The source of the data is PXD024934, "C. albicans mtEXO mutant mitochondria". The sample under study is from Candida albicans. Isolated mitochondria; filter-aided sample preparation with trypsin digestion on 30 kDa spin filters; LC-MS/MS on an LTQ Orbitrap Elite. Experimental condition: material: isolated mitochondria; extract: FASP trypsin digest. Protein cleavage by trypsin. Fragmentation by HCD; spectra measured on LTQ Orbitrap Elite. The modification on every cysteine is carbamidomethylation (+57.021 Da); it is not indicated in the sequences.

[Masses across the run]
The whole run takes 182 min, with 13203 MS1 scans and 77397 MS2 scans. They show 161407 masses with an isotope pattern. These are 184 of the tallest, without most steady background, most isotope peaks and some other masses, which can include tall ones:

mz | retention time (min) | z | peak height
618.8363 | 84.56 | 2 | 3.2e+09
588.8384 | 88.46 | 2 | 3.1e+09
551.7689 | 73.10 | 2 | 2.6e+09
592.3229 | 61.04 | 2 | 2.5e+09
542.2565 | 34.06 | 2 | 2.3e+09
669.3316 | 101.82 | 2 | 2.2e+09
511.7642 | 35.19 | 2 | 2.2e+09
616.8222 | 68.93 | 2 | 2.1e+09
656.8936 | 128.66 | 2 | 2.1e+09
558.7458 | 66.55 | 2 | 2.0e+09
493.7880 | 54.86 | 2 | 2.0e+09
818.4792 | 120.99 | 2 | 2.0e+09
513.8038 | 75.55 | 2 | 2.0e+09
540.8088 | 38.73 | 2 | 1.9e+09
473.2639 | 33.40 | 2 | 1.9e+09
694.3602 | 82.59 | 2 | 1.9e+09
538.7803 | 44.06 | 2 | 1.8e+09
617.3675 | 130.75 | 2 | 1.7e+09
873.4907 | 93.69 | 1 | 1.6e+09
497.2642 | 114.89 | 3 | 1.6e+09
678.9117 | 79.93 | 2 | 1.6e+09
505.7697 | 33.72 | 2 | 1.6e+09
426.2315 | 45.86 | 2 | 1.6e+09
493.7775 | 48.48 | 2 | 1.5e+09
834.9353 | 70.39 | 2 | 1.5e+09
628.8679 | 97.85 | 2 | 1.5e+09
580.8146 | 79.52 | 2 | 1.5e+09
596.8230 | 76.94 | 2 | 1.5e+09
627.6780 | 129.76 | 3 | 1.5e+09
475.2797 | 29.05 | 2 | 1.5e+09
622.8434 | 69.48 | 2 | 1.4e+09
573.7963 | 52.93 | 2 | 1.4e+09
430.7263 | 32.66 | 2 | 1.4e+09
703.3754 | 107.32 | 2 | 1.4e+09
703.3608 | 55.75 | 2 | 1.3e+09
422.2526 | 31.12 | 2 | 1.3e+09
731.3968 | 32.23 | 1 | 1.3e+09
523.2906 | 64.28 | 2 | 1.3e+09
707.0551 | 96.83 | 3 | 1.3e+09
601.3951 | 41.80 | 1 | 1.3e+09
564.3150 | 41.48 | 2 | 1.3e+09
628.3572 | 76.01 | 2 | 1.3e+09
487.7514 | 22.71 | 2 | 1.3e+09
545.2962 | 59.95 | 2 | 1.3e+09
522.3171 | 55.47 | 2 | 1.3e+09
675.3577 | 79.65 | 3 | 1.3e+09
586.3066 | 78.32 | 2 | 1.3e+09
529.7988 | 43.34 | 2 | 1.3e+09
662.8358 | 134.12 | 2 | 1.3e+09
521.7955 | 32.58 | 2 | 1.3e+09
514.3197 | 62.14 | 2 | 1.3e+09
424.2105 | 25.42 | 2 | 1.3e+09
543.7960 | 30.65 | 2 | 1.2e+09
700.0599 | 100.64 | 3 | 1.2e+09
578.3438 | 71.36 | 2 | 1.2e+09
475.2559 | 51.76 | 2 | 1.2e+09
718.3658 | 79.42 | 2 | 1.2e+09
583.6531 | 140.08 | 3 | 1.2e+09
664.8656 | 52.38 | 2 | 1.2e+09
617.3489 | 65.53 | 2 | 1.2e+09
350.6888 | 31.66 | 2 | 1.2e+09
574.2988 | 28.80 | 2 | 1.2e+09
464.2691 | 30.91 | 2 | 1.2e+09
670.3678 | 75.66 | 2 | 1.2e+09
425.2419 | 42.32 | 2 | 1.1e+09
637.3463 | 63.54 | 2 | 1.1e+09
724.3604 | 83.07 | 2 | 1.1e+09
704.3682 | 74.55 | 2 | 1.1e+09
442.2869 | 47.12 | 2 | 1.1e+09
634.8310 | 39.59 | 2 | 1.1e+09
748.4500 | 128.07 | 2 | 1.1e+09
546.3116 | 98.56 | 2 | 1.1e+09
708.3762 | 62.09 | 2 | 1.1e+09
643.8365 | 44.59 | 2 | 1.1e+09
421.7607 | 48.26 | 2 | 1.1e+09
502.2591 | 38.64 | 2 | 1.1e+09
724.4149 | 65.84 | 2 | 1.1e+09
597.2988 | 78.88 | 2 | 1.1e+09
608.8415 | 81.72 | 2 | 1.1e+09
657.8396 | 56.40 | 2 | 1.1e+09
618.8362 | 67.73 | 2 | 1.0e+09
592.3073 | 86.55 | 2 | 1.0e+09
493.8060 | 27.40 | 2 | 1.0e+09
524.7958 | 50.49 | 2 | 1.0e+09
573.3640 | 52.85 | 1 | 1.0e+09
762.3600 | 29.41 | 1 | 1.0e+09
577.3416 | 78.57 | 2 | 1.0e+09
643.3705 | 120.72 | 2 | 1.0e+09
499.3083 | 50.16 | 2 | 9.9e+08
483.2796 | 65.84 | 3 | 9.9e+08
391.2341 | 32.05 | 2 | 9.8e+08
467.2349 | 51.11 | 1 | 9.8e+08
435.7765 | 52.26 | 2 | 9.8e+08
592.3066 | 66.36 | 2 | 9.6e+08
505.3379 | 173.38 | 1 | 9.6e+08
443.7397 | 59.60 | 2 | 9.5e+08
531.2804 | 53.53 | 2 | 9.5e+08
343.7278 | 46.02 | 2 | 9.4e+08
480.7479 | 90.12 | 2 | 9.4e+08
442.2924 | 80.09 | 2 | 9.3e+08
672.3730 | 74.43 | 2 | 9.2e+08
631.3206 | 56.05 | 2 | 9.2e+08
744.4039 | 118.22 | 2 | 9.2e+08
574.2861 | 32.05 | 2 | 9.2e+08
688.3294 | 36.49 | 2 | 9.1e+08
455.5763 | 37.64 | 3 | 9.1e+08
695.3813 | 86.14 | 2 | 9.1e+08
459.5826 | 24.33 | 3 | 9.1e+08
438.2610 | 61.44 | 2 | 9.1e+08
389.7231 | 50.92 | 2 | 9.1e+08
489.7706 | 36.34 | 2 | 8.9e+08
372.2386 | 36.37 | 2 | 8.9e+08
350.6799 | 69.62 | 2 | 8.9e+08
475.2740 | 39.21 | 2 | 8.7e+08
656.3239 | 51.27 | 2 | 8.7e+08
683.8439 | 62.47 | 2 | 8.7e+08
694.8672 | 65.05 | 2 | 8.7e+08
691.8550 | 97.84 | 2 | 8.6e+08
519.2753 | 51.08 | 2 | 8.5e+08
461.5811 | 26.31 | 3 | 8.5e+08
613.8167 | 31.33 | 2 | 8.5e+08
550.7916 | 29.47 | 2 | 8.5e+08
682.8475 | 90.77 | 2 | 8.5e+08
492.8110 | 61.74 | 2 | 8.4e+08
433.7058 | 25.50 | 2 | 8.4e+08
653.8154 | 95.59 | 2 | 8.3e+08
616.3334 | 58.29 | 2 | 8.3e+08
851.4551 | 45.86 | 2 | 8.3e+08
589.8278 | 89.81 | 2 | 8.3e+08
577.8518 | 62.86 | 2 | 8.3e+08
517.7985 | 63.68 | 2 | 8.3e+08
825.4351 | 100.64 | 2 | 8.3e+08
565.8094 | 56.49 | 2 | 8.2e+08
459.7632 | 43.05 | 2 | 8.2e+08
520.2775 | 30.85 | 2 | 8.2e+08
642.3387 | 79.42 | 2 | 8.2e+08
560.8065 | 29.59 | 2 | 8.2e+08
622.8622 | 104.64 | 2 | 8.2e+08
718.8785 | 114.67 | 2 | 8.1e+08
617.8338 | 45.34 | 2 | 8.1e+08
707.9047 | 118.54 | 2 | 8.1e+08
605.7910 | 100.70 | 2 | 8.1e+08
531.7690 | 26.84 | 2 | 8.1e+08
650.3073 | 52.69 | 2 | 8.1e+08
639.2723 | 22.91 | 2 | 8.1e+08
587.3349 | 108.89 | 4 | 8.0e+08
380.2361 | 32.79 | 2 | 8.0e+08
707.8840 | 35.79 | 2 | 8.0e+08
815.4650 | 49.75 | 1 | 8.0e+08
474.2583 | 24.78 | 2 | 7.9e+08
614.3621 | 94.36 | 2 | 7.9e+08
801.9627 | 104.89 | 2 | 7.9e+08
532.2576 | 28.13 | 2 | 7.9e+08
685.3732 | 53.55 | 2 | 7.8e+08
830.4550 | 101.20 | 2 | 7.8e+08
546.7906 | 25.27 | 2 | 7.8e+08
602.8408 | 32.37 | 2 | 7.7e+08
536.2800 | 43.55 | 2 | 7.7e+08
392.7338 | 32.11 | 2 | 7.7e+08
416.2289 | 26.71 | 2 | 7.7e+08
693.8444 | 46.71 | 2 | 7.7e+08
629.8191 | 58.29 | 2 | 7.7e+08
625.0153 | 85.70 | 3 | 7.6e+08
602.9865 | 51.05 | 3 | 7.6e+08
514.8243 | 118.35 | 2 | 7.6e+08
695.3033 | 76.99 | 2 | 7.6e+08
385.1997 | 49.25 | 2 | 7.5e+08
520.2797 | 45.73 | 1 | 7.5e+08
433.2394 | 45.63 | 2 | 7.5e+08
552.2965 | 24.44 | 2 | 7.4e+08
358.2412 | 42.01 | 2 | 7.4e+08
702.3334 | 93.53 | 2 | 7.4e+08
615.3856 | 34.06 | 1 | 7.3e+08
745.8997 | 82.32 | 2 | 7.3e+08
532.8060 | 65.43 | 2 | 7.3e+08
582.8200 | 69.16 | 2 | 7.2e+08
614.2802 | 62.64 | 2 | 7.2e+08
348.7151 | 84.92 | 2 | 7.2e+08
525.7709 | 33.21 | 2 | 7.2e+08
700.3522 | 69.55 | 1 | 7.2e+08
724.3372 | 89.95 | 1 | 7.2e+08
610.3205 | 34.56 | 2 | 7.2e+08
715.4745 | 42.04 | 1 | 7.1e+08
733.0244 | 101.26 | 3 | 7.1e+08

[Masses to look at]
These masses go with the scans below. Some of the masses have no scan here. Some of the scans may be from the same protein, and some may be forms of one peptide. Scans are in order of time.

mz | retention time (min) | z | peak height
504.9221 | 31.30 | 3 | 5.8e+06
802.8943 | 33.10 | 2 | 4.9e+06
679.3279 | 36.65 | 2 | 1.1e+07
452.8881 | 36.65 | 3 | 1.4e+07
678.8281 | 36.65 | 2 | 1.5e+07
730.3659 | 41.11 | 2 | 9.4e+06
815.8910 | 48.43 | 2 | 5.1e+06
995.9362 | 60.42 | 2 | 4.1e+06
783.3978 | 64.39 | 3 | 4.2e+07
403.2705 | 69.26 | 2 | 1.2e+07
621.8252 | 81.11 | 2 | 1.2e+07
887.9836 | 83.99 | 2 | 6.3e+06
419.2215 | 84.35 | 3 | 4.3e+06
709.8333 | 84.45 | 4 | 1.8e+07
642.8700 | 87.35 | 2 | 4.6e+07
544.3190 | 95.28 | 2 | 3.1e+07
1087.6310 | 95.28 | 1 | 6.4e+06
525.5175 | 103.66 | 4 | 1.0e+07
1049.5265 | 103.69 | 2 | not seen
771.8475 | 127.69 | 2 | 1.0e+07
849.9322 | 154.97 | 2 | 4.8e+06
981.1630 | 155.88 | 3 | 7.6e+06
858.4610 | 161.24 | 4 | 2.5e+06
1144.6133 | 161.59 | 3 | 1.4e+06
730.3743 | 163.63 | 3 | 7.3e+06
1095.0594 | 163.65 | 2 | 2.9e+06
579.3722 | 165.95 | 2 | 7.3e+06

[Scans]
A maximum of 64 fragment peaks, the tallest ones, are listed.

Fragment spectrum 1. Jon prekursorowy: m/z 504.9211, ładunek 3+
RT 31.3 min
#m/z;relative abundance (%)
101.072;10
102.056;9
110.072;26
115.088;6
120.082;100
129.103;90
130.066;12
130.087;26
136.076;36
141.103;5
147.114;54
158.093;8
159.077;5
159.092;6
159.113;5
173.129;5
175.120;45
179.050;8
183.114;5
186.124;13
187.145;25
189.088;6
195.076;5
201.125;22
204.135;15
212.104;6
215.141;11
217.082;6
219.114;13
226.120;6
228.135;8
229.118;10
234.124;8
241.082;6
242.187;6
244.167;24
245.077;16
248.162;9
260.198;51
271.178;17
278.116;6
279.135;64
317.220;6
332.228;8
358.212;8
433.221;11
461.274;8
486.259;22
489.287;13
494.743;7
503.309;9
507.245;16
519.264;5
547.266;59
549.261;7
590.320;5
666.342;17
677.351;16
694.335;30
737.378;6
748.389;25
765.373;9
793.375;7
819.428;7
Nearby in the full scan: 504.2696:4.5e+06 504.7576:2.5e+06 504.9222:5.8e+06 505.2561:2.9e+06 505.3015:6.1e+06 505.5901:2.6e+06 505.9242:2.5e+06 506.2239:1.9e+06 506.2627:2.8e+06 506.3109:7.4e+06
Fragment ions:
  147.114 y1 +K
  332.228 y3 +GK
  461.274 y4 +E
  590.320 y5 +E
  677.351 y6 +S
  748.389 y7 +A
  819.428 y8 +A
  433.221 b3 +RFE
  547.266 b4 +N
  694.335 b5 +F
  765.373 b6 +A
  129.103 y1-H2O
  130.087 y1-NH3
  666.342 a5
  737.378 a6
  102.056 Imm-E
  120.082 Imm-F
Peptide candidates:
  RFENFAASEEGKK, probability 0.98
Protein: Phospholipase (PLD1, A0A1D8PF62)

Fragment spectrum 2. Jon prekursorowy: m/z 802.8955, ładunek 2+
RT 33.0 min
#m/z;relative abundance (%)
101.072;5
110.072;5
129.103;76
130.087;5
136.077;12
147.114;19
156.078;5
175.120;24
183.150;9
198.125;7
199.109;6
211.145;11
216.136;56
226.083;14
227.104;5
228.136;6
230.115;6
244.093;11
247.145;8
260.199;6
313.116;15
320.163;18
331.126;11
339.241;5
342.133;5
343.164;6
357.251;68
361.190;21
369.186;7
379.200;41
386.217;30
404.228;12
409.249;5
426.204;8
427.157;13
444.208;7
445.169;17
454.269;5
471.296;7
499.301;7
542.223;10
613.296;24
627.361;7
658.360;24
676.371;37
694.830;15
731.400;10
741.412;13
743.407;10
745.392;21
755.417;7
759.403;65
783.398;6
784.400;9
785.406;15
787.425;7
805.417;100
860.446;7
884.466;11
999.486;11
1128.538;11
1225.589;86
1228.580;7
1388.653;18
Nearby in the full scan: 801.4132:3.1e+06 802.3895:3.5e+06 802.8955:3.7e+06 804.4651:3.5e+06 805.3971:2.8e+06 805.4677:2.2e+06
Fragment ions:
  175.120 y1 +R
  386.217 y3 +PN
  499.301 y4 +L
  627.361 y5 +Q
  755.417 y6 +Q
  884.466 y7 +E
  999.486 y8 +D
  1128.538 y9 +E
  1225.589 y10 +P
  613.296 y10^2
  1388.653 y11 +Y
  694.830 y11^2
  216.136 b2 +SK
  379.200 b3 +Y
  369.186 y3-NH3
  198.125 b2-H2O
  199.109 b2-NH3
  361.190 b3-H2O
  342.133 internal PED
  101.072 Imm-Q
  136.077 Imm-Y
Peptide candidates:
  SKYPEDEQQLPNR with an M+1 precursor, probability 0.99
Protein: Phospholipase (PLD1, A0A1D8PF62)

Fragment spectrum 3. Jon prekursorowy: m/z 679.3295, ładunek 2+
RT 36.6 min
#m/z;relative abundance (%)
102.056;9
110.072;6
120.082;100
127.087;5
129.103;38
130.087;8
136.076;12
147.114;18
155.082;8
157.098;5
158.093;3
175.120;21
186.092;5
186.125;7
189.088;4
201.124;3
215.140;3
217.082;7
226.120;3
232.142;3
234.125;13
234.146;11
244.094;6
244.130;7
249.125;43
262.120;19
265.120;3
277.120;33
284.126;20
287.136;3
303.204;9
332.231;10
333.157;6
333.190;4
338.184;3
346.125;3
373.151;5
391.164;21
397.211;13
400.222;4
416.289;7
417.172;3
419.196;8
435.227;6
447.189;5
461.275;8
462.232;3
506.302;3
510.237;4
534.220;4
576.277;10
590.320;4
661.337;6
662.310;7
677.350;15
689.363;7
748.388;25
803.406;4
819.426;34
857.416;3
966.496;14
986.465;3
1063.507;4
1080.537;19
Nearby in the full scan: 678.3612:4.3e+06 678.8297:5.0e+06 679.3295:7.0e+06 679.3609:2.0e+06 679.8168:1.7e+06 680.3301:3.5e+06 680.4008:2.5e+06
Fragment ions:
  147.114 y1 +K
  332.231 y3 +GK
  461.275 y4 +E
  590.320 y5 +E
  677.350 y6 +S
  748.388 y7 +A
  819.426 y8 +A
  966.496 y9 +F
  1080.537 y10 +N
  277.120 b2 +FE
  391.164 b3 +N
  129.103 y1-H2O
  130.087 y1-NH3
  1063.507 y10-NH3
  373.151 b3-H2O
  249.125 a2
  186.125 internal GK
  189.088 internal SE-CO
  217.082 internal SE
  234.125 internal NF-CO
  244.094 internal EN
  262.120 internal NF
  333.157 internal NFA
  346.125 internal SEE
  102.056 Imm-E
  120.082 Imm-F
Peptide candidates:
  FENFAASEEGKK with an M+1 precursor, probability 0.99
Protein: Phospholipase (PLD1, A0A1D8PF62)

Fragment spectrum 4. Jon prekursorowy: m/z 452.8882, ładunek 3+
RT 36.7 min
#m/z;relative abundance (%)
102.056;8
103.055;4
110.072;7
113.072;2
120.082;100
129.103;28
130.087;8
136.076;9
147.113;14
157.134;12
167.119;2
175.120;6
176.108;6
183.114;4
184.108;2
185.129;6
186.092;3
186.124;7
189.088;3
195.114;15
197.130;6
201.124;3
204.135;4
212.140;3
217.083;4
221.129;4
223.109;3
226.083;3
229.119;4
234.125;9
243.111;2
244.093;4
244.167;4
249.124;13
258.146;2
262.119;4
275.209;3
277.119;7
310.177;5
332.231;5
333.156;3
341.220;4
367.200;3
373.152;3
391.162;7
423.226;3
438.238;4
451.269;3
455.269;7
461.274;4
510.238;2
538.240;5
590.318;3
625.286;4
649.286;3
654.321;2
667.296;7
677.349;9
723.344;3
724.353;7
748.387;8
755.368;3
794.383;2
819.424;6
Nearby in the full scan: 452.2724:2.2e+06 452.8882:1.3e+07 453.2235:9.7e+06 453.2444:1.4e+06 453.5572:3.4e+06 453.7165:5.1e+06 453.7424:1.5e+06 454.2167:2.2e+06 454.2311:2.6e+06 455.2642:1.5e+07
Against scan 1, the neutral mass is about 156.10 Da lighter. Shared peaks include that scan's y1, y3, y4, y5, y6, y7 and y8. Moved by the same mass: that scan's b3 to 277.119 (b2 here), b4 to 391.162 (b3 here).
Fragment ions:
  147.113 y1 +K
  275.209 y2 +K
  332.231 y3 +G
  461.274 y4 +E
  590.318 y5 +E
  677.349 y6 +S
  748.387 y7 +A
  819.424 y8 +A
  277.119 b2 +FE
  391.162 b3 +N
  129.103 y1-H2O
  130.087 y1-NH3
  373.152 b3-H2O
  249.124 a2
  186.124 internal GK
  189.088 internal SE-CO
  217.083 internal SE
  226.083 internal EN-H2O
  234.125 internal NF-CO
  244.093 internal EN
  262.119 internal NF
  333.156 internal NFA
  102.056 Imm-E
  120.082 Imm-F
Peptide candidates:
  FENFAASEEGKK, probability 0.99
Protein: Phospholipase (PLD1, A0A1D8PF62)

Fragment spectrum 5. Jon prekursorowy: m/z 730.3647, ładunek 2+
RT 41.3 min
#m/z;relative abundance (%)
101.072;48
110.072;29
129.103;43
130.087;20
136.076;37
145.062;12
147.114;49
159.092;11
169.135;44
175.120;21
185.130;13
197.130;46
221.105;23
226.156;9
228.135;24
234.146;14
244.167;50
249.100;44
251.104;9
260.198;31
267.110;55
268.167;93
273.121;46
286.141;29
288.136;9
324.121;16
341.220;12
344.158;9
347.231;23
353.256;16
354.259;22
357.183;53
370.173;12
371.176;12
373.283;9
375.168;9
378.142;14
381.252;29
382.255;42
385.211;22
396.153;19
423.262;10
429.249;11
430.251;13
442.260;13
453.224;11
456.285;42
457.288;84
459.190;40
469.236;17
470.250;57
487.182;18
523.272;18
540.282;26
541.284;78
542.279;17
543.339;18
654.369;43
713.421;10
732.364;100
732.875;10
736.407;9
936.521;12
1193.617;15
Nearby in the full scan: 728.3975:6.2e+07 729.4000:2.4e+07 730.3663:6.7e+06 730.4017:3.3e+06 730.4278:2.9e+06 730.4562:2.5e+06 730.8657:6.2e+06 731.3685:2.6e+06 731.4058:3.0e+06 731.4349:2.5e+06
Fragment ions:
  147.114 y1 +K
  260.198 y2 +L
  423.262 y3 +Y
  736.407 y6 +QNA
  936.521 y8 +SI
  1193.617 y10 +EQ
  267.110 b2 +EH
  396.153 b3 +E
  129.103 y1-H2O
  130.087 y1-NH3
  249.100 b2-H2O
  378.142 b3-H2O
  101.072 Imm-Q
  110.072 Imm-H
  136.076 Imm-Y
Peptide candidates:
  EHEQSIQNAYLK, probability 0.99
Protein: Phospholipase (PLD1, A0A1D8PF62)

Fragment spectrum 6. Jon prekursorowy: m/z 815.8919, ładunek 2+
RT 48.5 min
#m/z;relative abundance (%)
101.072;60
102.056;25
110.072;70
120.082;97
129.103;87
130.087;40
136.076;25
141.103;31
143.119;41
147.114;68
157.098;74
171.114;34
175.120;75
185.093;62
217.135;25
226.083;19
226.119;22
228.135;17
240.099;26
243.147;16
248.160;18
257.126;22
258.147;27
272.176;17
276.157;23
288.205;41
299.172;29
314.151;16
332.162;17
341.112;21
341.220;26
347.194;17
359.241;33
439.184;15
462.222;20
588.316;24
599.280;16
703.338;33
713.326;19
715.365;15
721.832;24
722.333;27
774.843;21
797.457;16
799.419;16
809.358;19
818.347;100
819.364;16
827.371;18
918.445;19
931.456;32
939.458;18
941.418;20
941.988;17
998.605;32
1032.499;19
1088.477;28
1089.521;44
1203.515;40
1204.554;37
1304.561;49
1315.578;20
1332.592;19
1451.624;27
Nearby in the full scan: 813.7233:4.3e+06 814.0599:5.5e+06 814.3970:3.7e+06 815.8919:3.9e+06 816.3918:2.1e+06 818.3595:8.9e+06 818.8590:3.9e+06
Fragment ions:
  175.120 y1 +R
  288.205 y2 +L
  359.241 y3 +A
  588.316 y5 +ND
  703.338 y6 +D
  931.456 y8 +ID
  1032.499 y9 +T
  1089.521 y10 +G
  1204.554 y11 +D
  1332.592 y12 +Q
  171.114 b2 +AV
  299.172 b3 +Q
  599.280 b6 +QDG
  1315.578 y12-NH3
  721.832 y13-H2O^2
  722.333 y13-NH3^2
  143.119 a2
  101.072 Imm-Q
Peptide candidates:
  AVQQDGTIDDNDALR, probability 0.99
Protein: Phospholipase (PLD1, A0A1D8PF62)

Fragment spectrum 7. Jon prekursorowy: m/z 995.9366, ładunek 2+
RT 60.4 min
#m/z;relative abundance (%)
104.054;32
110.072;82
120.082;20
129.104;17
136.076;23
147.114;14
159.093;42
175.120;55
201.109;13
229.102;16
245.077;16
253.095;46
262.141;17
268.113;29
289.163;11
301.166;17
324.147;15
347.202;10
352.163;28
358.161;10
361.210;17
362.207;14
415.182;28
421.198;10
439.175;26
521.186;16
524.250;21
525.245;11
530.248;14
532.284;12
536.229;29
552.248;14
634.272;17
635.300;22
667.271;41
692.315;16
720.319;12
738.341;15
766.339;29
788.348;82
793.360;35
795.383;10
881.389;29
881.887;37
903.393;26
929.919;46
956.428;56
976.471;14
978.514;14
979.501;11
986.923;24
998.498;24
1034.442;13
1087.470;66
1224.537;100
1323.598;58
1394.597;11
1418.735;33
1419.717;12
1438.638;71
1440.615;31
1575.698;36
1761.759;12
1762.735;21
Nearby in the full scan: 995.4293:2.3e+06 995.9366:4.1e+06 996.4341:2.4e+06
Fragment ions:
  175.120 y1 +R
  347.202 y3 +TA
  532.284 y5 +GQ
  692.315 y6 +C
  793.360 y7 +T
  956.428 y8 +Y
  1087.470 y9 +M
  1224.537 y10 +H
  1323.598 y11 +V
  1438.638 y12 +D
  1575.698 y13 +H
  788.348 y13^2
  1761.759 y14 +W
  881.389 y14^2
  929.919 y15^2 +P
  229.102 b2 +MP
  415.182 b3 +W
  552.248 b4 +H
  667.271 b5 +D
  766.339 b6 +V
  903.393 b7 +H
  1034.442 b8 +M
  201.109 a2
  524.250 a4
  738.341 a6
  986.923 prec-NH3^2
  253.095 internal HD
  324.147 internal WH
  352.163 internal HDV
  421.198 internal PWH
  439.175 internal WHD
  536.229 internal PWHD
  635.300 internal PWHDV
  104.054 Imm-M
  110.072 Imm-H
  136.076 Imm-Y
  159.093 Imm-W
  881.887 y14^2 M+1
Peptide candidates:
  MPWHDVHMYTCGQTAR with an M+1 precursor, probability 0.99
Protein: Phospholipase (PLD1, A0A1D8PF62)

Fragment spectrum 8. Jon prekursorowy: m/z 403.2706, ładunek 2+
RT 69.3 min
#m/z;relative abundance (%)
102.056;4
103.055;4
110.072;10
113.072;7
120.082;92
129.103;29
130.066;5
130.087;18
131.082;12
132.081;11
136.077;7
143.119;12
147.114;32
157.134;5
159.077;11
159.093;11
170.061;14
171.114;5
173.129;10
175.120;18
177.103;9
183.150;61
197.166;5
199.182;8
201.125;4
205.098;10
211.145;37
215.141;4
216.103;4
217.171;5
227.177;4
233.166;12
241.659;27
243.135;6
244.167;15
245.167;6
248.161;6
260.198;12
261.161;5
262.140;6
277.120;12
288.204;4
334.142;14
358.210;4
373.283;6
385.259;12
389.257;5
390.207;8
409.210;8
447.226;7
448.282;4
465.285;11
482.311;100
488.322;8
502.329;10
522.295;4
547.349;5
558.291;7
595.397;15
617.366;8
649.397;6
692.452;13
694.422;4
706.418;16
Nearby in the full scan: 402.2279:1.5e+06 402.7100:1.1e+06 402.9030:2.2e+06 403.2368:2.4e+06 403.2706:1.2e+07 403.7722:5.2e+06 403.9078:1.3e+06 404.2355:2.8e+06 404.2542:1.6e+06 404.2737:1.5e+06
Fragment ions:
  175.120 y1 +R
  288.204 y2 +I
  385.259 y3 +P
  482.311 y4 +P
  241.659 y4^2
  595.397 y5 +I
  692.452 y6 +P
  211.145 b2 +LP
  465.285 y4-NH3
  183.150 a2
Peptide candidates:
  LPIPPIR, probability 0.95
Protein: Phospholipase (PLD1, A0A1D8PF62)
Likely co-fragmented peptide: TGFELIK, charge 2, m/z 404.24; its peaks: y1 147.114, b2 159.077, y2 260.198, y3 373.283, y4 502.329, y5 649.397, y6 706.418

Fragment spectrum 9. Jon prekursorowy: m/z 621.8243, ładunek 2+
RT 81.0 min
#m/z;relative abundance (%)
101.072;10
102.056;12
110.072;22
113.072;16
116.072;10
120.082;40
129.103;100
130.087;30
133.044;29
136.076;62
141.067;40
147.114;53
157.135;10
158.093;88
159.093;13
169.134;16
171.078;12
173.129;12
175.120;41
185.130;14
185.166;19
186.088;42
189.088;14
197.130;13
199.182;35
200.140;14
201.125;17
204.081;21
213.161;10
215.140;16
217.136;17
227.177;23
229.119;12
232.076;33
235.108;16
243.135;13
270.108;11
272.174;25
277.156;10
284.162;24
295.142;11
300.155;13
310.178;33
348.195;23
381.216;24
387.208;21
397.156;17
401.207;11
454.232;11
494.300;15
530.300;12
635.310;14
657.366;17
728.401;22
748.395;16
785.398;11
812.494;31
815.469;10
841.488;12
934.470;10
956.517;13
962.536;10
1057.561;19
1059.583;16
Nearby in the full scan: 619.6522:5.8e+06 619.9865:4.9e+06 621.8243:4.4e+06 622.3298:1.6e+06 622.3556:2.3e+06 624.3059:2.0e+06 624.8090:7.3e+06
Fragment ions:
  147.114 y1 +K
  310.178 y2 +Y
  381.216 y3 +A
  494.300 y4 +L
  657.366 y5 +Y
  728.401 y6 +A
  841.488 y7 +L
  956.517 y8 +D
  1057.561 y9 +T
  186.088 b2 +NA
  129.103 y1-H2O
  130.087 y1-NH3
  270.108 b3-NH3
  158.093 a2
  300.155 internal DLA
  348.195 internal LAY
  401.207 internal ATDL
  136.076 Imm-Y
Peptide candidates:
  NATDLAYLAYK, probability 0.99
Protein: Phospholipase (PLD1, A0A1D8PF62)

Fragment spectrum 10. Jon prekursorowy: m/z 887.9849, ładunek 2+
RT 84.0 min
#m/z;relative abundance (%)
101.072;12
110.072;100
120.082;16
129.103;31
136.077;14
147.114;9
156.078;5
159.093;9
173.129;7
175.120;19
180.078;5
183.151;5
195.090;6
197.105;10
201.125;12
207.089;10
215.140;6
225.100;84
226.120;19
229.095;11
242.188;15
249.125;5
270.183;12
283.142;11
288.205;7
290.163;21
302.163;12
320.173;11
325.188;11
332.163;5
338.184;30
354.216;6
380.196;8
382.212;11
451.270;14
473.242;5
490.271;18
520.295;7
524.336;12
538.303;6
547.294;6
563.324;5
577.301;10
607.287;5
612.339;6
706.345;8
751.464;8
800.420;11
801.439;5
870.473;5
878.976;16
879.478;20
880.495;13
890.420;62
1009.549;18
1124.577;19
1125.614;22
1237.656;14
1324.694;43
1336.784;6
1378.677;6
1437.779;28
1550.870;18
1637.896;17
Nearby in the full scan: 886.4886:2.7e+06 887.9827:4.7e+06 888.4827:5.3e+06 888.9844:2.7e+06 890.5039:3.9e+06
Fragment ions:
  175.120 y1 +R
  288.205 y2 +I
  524.336 y4 +HV
  751.464 y6 +NI
  1009.549 y8 +EE
  1124.577 y9 +D
  1237.656 y10 +L
  1324.694 y11 +S
  1437.779 y12 +L
  1550.870 y13 +I
  1637.896 y14 +S
  225.100 b2 +HS
  338.184 b3 +I
  451.270 b4 +L
  538.303 b5 +S
  207.089 b2-H2O
  320.173 b3-H2O
  520.295 b5-H2O
  197.105 a2
  878.976 prec-H2O^2
  173.129 internal SI-CO
  201.125 internal SI
  110.072 Imm-H
  879.478 prec-H2O^2 M+1
Peptide candidates:
  HSILSLDEENIHVIR, probability 0.99
Protein: Phospholipase (PLD1, A0A1D8PF62)

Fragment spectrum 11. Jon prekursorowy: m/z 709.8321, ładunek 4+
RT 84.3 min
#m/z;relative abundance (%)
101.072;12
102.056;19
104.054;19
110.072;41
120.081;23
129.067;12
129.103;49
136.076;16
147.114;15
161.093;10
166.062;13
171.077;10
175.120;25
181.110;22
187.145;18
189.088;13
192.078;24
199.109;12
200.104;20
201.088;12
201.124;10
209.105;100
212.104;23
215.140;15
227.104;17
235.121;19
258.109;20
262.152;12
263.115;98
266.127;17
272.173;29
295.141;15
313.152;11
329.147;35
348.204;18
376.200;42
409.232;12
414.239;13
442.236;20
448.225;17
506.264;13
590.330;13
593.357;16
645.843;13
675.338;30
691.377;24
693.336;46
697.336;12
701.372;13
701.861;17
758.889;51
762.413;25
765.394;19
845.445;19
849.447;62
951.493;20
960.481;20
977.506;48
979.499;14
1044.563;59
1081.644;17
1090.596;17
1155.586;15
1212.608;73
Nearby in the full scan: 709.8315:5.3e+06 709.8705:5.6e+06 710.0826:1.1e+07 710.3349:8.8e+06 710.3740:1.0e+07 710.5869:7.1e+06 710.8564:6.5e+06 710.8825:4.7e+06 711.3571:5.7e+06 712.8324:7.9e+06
Fragment ions:
  175.120 y1 +R
  272.173 y2 +P
  409.232 y3 +H
  593.357 y5 +AL
  845.445 y7 +HD
  645.843 y11^2
  758.889 y13^2 +PE
  506.264 y13^3
  189.088 b2 +ST
  171.077 b2-H2O
  258.109 b3-H2O
  161.093 a2
  295.141 internal PNT-H2O
  313.152 internal PNT
  348.204 internal LHP
  101.072 Imm-Q
  102.056 Imm-E
  104.054 Imm-M
  110.072 Imm-H
  120.081 Imm-F
Peptide candidates:
  STSTNQEMPNTEPEFANLHDALHPR, probability 0.90
Protein: Phospholipase (PLD1, A0A1D8PF62)
Likely co-fragmented peptide: AGAELQSATSAAVSR, charge 2, m/z 709.87; its peaks: b2 129.067, b3 200.104, y2 262.152, b4 329.147, y6 590.330, y7 691.377, y8 762.413, y9 849.447, y10 977.506, y11 1090.596

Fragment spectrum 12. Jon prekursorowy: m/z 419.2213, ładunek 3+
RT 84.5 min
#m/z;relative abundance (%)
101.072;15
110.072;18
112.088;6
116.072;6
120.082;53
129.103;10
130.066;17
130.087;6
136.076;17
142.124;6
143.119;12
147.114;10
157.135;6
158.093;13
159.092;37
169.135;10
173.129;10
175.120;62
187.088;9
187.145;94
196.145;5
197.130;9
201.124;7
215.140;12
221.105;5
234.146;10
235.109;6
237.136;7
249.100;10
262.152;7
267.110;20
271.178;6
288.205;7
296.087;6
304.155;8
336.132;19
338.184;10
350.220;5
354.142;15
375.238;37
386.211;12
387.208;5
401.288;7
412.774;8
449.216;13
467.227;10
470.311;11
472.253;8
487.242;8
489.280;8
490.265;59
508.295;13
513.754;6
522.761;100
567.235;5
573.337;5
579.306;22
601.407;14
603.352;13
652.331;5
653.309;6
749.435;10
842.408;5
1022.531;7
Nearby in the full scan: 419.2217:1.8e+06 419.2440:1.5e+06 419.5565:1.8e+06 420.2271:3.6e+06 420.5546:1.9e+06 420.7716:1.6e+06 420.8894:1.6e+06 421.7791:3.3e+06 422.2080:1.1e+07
Fragment ions:
  175.120 y1 +R
  288.205 y2 +L
  375.238 y3 +S
  490.265 y4 +D
  603.352 y5 +I
  267.110 b2 +EH
  354.142 b3 +S
  467.227 b4 +L
  653.309 b5 +W
  158.093 y1-NH3
  271.178 y2-NH3
  472.253 y4-H2O
  386.211 y6-H2O^2
  249.100 b2-H2O
  336.132 b3-H2O
  449.216 b4-H2O
  338.184 internal HSL
  387.208 internal SLW
  110.072 Imm-H
  112.088 Imm-R-NH3
  159.092 Imm-W
Peptide candidates:
  EHSLWIDSLR, probability 0.99
Protein: Phospholipase (PLD1, A0A1D8PF62)

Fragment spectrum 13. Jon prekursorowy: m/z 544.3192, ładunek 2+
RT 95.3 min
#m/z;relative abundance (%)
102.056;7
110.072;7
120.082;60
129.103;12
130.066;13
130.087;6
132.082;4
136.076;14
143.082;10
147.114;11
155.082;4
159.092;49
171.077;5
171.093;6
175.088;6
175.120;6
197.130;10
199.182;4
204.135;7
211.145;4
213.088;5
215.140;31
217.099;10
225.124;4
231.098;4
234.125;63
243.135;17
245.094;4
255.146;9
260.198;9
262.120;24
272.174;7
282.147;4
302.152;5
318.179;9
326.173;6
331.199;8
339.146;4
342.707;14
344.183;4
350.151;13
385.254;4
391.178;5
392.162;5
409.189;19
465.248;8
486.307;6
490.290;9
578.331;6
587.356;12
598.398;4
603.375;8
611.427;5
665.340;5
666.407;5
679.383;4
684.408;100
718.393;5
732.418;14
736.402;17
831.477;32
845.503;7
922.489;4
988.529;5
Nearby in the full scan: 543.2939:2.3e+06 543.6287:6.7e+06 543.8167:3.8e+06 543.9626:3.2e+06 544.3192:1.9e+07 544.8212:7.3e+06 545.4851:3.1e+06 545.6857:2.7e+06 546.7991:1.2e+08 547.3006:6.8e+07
Fragment ions:
  147.114 y1 +K
  260.198 y2 +L
  490.290 y4 +TE
  603.375 y5 +I
  732.418 y6 +E
  845.503 y7 +I
  243.135 b2 +EL
  129.103 y1-H2O
  130.087 y1-NH3
  225.124 b2-H2O
  102.056 a1
  215.140 a2
Peptide candidates:
  ELIEITELK, probability 0.99
Protein: Phospholipase (PLD1, A0A1D8PF62)

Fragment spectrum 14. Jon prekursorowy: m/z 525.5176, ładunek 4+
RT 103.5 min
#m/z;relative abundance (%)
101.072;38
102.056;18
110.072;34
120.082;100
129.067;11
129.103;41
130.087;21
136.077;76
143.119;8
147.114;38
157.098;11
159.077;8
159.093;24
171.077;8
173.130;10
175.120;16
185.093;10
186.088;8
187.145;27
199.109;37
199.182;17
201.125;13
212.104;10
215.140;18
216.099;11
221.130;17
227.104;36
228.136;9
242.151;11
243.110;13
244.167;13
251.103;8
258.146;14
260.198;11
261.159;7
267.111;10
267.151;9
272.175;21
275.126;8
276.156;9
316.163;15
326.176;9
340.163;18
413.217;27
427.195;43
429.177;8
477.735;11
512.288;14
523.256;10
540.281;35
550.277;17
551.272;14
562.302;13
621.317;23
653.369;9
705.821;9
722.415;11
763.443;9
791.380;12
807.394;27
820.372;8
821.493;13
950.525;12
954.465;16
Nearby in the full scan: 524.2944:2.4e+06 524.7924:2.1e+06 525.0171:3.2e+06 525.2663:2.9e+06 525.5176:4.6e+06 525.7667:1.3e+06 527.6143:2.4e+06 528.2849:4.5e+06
Fragment ions:
  147.114 y1 +K
  276.156 y2 +E
  413.217 y3 +H
  550.277 y4 +H
  621.317 y5 +A
  807.394 y6 +W
  954.465 y7 +F
  477.735 y7^2
  551.272 y8^2 +F
  185.093 b2 +SP
  427.195 b4 +NQ
  540.281 b5 +L
  653.369 b6 +L
  129.103 y1-H2O
  130.087 y1-NH3
  258.146 y2-H2O
  523.256 b5-NH3
  157.098 a2
  512.288 a5
  212.104 internal PN
  216.099 internal NT
  242.151 internal QL
  243.110 internal NQ
  267.111 internal HE
  275.126 internal HH
  340.163 internal PNQ
  101.072 Imm-Q
  102.056 Imm-E
  110.072 Imm-H
  120.082 Imm-F
  159.093 Imm-W
Peptide candidates:
  SPNQLLQNTFFWAHHEK with an M+2 precursor, probability 0.98
Protein: Phospholipase (PLD1, A0A1D8PF62)

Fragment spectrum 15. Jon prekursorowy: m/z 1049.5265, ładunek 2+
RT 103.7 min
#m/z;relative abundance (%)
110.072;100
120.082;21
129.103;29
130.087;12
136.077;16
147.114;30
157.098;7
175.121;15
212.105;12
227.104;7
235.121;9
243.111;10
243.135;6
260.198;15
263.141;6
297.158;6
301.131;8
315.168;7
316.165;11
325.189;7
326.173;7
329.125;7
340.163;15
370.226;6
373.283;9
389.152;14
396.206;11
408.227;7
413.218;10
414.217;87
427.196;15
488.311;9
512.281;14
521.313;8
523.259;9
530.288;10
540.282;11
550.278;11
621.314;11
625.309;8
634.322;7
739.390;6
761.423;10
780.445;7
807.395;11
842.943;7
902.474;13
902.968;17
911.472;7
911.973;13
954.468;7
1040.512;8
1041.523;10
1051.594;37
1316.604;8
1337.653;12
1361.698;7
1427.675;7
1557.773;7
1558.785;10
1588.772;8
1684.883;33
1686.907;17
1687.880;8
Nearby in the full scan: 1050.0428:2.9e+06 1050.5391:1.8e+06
Fragment ions:
  147.114 y1 +K
  413.218 y3 +HE
  550.278 y4 +H
  621.314 y5 +A
  807.395 y6 +W
  954.468 y7 +F
  1557.773 y12
  427.196 b4
  540.282 b5 +L
  129.103 y1-H2O
  130.087 y1-NH3
  523.259 b5-NH3
  157.098 a2
  1040.512 prec-NH3^2
  340.163 internal PNQ
  110.072 Imm-H
  120.082 Imm-F
  1558.785 y12 M+1
Peptide candidates:
  SPNQLLQNTFFWAHHEK with an M+1 precursor, probability 0.99
Protein: Phospholipase (PLD1, A0A1D8PF62)

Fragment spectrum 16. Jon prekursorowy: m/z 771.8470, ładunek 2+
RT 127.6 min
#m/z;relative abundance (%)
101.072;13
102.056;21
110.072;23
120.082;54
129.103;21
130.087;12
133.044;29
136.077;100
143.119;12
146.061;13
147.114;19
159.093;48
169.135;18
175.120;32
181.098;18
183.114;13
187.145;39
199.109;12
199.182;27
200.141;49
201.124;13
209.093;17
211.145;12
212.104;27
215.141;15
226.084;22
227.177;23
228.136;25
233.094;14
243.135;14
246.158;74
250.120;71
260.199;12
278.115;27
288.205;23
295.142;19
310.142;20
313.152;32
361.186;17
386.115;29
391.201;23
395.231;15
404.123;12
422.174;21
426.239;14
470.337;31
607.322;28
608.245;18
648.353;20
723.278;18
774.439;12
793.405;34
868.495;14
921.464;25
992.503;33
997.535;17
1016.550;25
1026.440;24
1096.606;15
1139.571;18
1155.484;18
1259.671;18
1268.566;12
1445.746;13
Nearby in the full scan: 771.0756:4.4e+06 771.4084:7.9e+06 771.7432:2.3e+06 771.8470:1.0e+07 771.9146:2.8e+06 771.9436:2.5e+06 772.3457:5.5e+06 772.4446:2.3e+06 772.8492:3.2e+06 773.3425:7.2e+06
Fragment ions:
  175.120 y1 +R
  246.158 y2 +A
  361.186 y3 +D
  607.322 y5 +FV
  793.405 y6 +W
  921.464 y7 +Q
  992.503 y8 +A
  1139.571 y9 +F
  404.123 b3 +ENC
  226.084 b2-H2O
  386.115 b3-H2O
  102.056 a1
  101.072 Imm-Q
  120.082 Imm-F
  133.044 Imm-C(cam)
  159.093 Imm-W
Peptide candidates:
  ENCFAQWFVDAR, probability 0.99
Protein: Phospholipase (PLD1, A0A1D8PF62)
Likely co-fragmented peptide: EPTIPNTLWYVESSSHPLLK, charge 3, m/z 771.07; its peaks: y1 147.114, y2 260.199, y4 470.337, y8 868.495, y9 997.535, y10 1096.606, y11 1259.671, y12 1445.746

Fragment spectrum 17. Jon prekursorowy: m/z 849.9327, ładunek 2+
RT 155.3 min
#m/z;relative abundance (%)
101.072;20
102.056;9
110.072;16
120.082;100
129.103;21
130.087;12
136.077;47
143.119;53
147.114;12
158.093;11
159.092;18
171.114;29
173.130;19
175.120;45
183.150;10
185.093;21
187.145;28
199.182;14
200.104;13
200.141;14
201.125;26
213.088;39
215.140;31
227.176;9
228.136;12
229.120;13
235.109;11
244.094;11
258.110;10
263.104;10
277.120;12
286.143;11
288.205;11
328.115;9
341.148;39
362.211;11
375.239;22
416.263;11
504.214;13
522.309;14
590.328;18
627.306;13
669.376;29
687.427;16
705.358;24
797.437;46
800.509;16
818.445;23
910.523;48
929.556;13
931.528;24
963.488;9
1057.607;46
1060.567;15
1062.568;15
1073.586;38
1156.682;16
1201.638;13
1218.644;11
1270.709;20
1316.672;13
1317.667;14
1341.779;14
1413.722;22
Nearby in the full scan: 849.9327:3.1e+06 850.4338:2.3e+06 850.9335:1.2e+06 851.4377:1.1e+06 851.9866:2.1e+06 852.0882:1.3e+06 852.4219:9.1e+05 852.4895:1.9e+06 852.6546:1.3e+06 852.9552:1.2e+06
Fragment ions:
  175.120 y1 +R
  288.205 y2 +L
  375.239 y3 +S
  522.309 y4 +F
  669.376 y5 +F
  797.437 y6 +Q
  910.523 y7 +I
  1073.586 y8 +Y
  1201.638 y9 +Q
  1316.672 y10 +D
  1413.722 y11 +P
  171.114 b2 +GI
  286.143 b3 +D
  158.093 y1-NH3
  143.119 a2
  173.130 internal SL-CO
  185.093 internal DP-CO
  201.125 internal SL
  213.088 internal DP
  229.120 internal ID
  235.109 internal FS
  244.094 internal DQ
  328.115 internal DPD
  341.148 internal PDQ
  504.214 internal PDQY
  101.072 Imm-Q
  120.082 Imm-F
  136.077 Imm-Y
  1317.667 y10 M+1
Peptide candidates:
  GIDPDQYIQFFSLR, probability 0.99
Protein: Phospholipase (PLD1, A0A1D8PF62)

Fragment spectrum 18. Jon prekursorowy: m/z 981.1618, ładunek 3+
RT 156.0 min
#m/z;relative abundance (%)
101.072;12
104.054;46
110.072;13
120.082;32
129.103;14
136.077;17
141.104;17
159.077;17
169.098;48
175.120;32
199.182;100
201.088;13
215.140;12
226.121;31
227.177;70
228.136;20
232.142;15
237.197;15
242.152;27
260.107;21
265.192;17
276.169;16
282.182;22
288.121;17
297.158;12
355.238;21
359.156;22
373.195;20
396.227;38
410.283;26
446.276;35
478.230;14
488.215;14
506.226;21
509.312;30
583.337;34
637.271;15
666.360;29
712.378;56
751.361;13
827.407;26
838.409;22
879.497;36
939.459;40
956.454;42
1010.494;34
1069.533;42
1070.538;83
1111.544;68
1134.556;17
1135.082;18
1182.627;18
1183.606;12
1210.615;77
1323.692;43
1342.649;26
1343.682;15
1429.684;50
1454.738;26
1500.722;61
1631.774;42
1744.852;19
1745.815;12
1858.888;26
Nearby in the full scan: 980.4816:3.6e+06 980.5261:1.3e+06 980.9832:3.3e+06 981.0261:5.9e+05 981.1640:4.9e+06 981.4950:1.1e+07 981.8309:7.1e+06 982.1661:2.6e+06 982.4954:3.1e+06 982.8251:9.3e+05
Fragment ions:
  175.120 y1 +R
  276.169 y2 +T
  446.276 y4 +GI
  583.337 y5 +H
  712.378 y6 +E
  827.407 y7 +D
  956.454 y8 +E
  1069.533 y9 +L
  1182.627 y10 +L
  1342.649 y11 +C
  1429.684 y12 +S
  1500.722 y13 +A
  1631.774 y14 +M
  1744.852 y15 +L
  1858.888 y16 +N
  1070.538 y19^2 +PAI
  1134.556 y21^2 +GA
  227.177 b2 +LL
  355.238 b4 +AG
  199.182 a2
  141.104 internal AP-CO
  169.098 internal AP
  215.140 internal IT
  226.121 internal GAP
  228.136 internal IN
  242.152 internal LAG
  260.107 internal AGM
  282.182 internal PAI
  297.158 internal GAPA
  373.195 internal LAGM
  396.227 internal PAIN
  509.312 internal PAINL
  104.054 Imm-M
  110.072 Imm-H
Peptide candidates:
  LLAGMSTGAPAINLMASCLLEDEHGITR, probability 0.99
Protein: Phospholipase (PLD1, A0A1D8PF62)
Likely co-fragmented peptide: TGEAFMIVTATGDSTFVGR, charge 2, m/z 980.48; its peaks: b2 159.077, y2 232.142, b3 288.121, b4 359.156, b5 506.226, b6 637.271, y6 666.360, y8 838.409, y9 939.459, y10 1010.494, y11 1111.544, y12 1210.615, y13 1323.692, y14 1454.738

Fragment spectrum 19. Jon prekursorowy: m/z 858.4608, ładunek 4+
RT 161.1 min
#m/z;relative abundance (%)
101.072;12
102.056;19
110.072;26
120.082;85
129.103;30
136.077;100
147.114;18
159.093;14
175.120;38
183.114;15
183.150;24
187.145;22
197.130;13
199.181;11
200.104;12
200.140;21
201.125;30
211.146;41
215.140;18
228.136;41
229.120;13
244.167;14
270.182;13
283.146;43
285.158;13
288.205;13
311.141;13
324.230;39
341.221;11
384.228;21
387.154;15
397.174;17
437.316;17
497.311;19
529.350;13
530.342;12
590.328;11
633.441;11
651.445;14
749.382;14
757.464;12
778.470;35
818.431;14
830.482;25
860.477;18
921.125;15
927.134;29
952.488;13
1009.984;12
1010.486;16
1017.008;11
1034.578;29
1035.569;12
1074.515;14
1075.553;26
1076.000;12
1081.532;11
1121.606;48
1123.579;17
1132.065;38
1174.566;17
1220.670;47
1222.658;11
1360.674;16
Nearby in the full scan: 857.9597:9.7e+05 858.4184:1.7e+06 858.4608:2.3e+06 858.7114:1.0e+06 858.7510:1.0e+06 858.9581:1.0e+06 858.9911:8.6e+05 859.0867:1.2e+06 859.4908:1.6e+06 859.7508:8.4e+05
Fragment ions:
  175.120 y1 +R
  288.205 y2 +L
  529.350 y4 +QL
  757.464 y6 +EV
  1075.553 y9 +GTC
  1360.674 y12 +GLD
  749.382 y13^2 +H
  215.140 b2 +LT
  651.445 b6
  197.130 b2-H2O
  633.441 b6-H2O
  187.145 a2
  101.072 Imm-Q
  102.056 Imm-E
  110.072 Imm-H
Peptide candidates:
  LTPLLLPPSDLTEEEVLAHGLDGTCEVQLLR with an M+2 precursor, probability 0.90
Protein: Phospholipase (PLD1, A0A1D8PF62)

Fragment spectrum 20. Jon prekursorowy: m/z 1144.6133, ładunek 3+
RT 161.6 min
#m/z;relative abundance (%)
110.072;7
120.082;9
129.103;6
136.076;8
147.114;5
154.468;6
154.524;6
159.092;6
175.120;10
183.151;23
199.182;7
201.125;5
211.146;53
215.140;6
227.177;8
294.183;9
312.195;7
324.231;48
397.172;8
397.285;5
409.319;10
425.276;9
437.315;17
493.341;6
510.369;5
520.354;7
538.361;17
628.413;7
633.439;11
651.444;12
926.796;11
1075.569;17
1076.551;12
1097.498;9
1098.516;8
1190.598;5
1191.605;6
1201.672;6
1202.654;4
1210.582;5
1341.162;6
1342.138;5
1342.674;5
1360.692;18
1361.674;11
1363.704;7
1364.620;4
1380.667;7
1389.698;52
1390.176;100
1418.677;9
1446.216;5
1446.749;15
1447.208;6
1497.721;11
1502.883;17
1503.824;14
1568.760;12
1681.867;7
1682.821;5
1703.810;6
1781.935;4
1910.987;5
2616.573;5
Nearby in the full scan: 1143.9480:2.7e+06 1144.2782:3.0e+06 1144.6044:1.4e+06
Fragment ions:
  175.120 y1 +R
  628.413 y5
  1075.569 y9
  1190.598 y10 +D
  1360.692 y12 +GL
  1497.721 y13 +H
  1568.760 y14 +A
  1681.867 y15 +L
  1191.605 y21^2
  1341.162 y24^2 +PSD
  1389.698 y25^2 +P
  1446.216 y26^2 +L
  215.140 b2 +LT
  312.195 b3 +P
  425.276 b4 +L
  538.361 b5 +L
  651.444 b6 +L
  1342.674 y12-H2O
  1380.667 y25-H2O^2
  294.183 b3-H2O
  520.354 b5-H2O
  633.439 b6-H2O
  397.285 a4
  510.369 a5
  324.231 internal PLL
  397.172 internal PPSD
  437.315 internal PLLL
  110.072 Imm-H
Peptide candidates:
  LTPLLLPPSDLTEEEVLAHGLDGTCEVQLLR with an M+3 precursor, probability 0.99
Protein: Phospholipase (PLD1, A0A1D8PF62)

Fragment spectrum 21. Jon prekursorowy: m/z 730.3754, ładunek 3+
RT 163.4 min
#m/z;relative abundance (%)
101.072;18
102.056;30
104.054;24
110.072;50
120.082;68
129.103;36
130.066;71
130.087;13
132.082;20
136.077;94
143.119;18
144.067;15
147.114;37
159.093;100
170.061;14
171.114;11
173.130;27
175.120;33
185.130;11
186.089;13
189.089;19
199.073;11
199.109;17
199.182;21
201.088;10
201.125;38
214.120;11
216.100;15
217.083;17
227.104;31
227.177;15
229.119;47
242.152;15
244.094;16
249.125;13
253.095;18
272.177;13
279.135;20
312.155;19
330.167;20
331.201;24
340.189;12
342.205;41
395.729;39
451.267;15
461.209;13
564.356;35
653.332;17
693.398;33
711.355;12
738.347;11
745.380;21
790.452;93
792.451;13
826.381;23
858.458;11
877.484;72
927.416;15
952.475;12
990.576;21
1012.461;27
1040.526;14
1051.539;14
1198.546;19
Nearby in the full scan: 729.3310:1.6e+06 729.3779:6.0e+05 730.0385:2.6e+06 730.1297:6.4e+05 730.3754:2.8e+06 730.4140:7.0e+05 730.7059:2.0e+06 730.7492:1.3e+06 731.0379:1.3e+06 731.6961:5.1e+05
Fragment ions:
  175.120 y1 +R
  451.267 y3 +YL
  564.356 y4 +L
  693.398 y5 +E
  790.452 y6 +P
  395.729 y6^2
  877.484 y7 +S
  990.576 y8 +L
  217.083 b2 +DT
  330.167 b3 +I
  461.209 b4 +M
  711.355 b6 +IH
  826.381 b7 +D
  1012.461 b8 +W
  1198.546 b9 +W
  199.073 b2-H2O
  312.155 b3-H2O
  189.089 a2
  173.130 internal LS-CO
  199.109 internal PE-CO
  201.125 internal LS
  227.104 internal PE
  253.095 internal HD
  340.189 internal PEL
  102.056 Imm-E
  104.054 Imm-M
  110.072 Imm-H
  136.077 Imm-Y
  159.093 Imm-W
Peptide candidates:
  DTIMIHDWWLSPELYLR with an M+1 precursor, probability 0.99
Protein: Phospholipase (PLD1, A0A1D8PF62)

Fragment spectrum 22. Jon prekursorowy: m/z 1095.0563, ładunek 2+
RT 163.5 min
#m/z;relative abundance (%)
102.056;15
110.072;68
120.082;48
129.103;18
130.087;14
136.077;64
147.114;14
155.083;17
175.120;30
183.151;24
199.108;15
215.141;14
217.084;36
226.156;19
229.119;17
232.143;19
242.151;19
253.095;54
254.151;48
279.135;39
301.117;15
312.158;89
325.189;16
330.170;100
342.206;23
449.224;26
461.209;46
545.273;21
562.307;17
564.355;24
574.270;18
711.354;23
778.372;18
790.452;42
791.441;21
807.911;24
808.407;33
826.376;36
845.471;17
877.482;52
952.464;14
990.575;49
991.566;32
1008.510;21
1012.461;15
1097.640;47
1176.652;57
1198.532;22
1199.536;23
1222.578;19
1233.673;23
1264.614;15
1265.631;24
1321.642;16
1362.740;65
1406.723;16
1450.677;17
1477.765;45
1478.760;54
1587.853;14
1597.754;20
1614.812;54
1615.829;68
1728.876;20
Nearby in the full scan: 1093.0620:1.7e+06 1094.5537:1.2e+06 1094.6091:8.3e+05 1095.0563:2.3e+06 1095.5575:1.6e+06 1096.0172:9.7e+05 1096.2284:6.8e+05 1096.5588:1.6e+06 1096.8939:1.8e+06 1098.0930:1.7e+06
Fragment ions:
  175.120 y1 +R
  564.355 y4 +LYL
  790.452 y6 +PE
  877.482 y7 +S
  990.575 y8 +L
  1176.652 y9 +W
  1362.740 y10 +W
  1477.765 y11 +D
  1614.812 y12 +H
  807.911 y12^2
  217.084 b2 +DT
  330.170 b3 +I
  461.209 b4 +M
  711.354 b6 +IH
  826.376 b7 +D
  1012.461 b8 +W
  1198.532 b9 +W
  312.158 b3-H2O
  215.141 internal TI
  253.095 internal HD
  102.056 Imm-E
  110.072 Imm-H
  136.077 Imm-Y
  808.407 y12^2 M+1
  1199.536 b9 M+1
  1478.760 y11 M+1
  1615.829 y12 M+1
Peptide candidates:
  DTIMIHDWWLSPELYLR with an M+1 precursor, probability 0.99
Protein: Phospholipase (PLD1, A0A1D8PF62)

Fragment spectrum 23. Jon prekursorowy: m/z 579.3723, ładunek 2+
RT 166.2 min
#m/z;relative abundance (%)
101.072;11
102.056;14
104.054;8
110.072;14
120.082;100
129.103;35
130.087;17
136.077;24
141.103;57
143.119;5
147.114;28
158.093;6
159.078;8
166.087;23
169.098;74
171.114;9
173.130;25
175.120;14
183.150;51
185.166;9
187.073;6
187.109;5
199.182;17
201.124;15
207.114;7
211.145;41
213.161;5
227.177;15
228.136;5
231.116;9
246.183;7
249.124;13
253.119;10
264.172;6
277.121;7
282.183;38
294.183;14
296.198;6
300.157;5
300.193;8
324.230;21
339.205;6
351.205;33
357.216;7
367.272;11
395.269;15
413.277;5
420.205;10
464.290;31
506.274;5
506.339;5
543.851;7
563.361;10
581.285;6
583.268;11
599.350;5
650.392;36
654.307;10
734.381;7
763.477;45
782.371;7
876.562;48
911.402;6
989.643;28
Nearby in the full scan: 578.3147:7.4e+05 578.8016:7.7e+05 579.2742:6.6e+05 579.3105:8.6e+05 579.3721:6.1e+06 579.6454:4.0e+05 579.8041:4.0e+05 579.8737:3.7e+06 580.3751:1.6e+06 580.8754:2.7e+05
Fragment ions:
  147.114 y1 +K
  294.183 y2 +F
  351.205 y3 +G
  464.290 y4 +L
  563.361 y5 +V
  650.392 y6 +S
  763.477 y7 +L
  876.562 y8 +L
  989.643 y9 +L
  543.851 y10^2 +P
  169.098 b2 +AP
  282.183 b3 +L
  395.269 b4 +L
  129.103 y1-H2O
  130.087 y1-NH3
  264.172 b3-H2O
  141.103 a2
  367.272 a4
  143.119 internal LG-CO
  171.114 internal LG
  173.130 internal LS-CO
  183.150 internal PL-CO
  185.166 internal VL-CO
  187.109 internal SV
  199.182 internal LL-CO
  201.124 internal LS
  211.145 internal PL
  213.161 internal VL
  227.177 internal LL
  300.193 internal LSV
  324.230 internal PLL
  357.216 internal SVLG
  413.277 internal LLSV
  120.082 Imm-F
Peptide candidates:
  APLLLSVLGFK, probability 0.99
Protein: Phospholipase (PLD1, A0A1D8PF62)

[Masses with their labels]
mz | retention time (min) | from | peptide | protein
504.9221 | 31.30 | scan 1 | RFENFAASEEGKK | PLD1
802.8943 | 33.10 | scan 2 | SKYPEDEQQLPNR with an M+1 precursor | PLD1
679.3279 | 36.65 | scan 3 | FENFAASEEGKK with an M+1 precursor | PLD1
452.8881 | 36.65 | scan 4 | FENFAASEEGKK | PLD1
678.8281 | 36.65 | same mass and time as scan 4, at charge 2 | FENFAASEEGKK | PLD1
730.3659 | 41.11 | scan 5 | EHEQSIQNAYLK | PLD1
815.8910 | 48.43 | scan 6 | AVQQDGTIDDNDALR | PLD1
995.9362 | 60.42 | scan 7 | MPWHDVHMYTCGQTAR with an M+1 precursor | PLD1
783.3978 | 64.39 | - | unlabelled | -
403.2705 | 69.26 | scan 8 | LPIPPIR | PLD1
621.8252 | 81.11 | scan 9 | NATDLAYLAYK | PLD1
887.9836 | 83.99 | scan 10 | HSILSLDEENIHVIR | PLD1
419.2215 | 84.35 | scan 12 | EHSLWIDSLR | PLD1
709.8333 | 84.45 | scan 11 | STSTNQEMPNTEPEFANLHDALHPR | PLD1
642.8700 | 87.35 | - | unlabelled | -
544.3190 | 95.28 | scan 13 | ELIEITELK | PLD1
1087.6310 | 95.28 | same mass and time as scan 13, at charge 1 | ELIEITELK | PLD1
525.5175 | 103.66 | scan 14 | SPNQLLQNTFFWAHHEK with an M+2 precursor | PLD1
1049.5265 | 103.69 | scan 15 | SPNQLLQNTFFWAHHEK with an M+1 precursor | PLD1
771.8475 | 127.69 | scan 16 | ENCFAQWFVDAR | PLD1
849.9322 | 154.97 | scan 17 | GIDPDQYIQFFSLR | PLD1
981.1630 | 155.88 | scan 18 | LLAGMSTGAPAINLMASCLLEDEHGITR | PLD1
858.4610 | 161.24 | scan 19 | LTPLLLPPSDLTEEEVLAHGLDGTCEVQLLR with an M+2 precursor | PLD1
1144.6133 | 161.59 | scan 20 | LTPLLLPPSDLTEEEVLAHGLDGTCEVQLLR with an M+3 precursor | PLD1
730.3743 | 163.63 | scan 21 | DTIMIHDWWLSPELYLR with an M+1 precursor | PLD1
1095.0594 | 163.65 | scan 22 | DTIMIHDWWLSPELYLR with an M+1 precursor | PLD1
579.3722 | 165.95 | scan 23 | APLLLSVLGFK | PLD1

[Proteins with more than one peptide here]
- Scans 1, 2, 3, 4, 5, 6, 7, 8, 9, 10, 11, 12, 13, 14, 15, 16, 17, 18, 19, 20, 21, 22 and 23: 19 peptides of Phospholipase (PLD1, A0A1D8PF62). These scans cover residues 43-57, 123-135, 176-200, 251-289, 324-334, 355-361, 446-454, 607-616, 638-649, 664-680, 726-757, 845-860, 882-912, 923-934, 1033-1046 and 1149-1161 of its 1710 residues.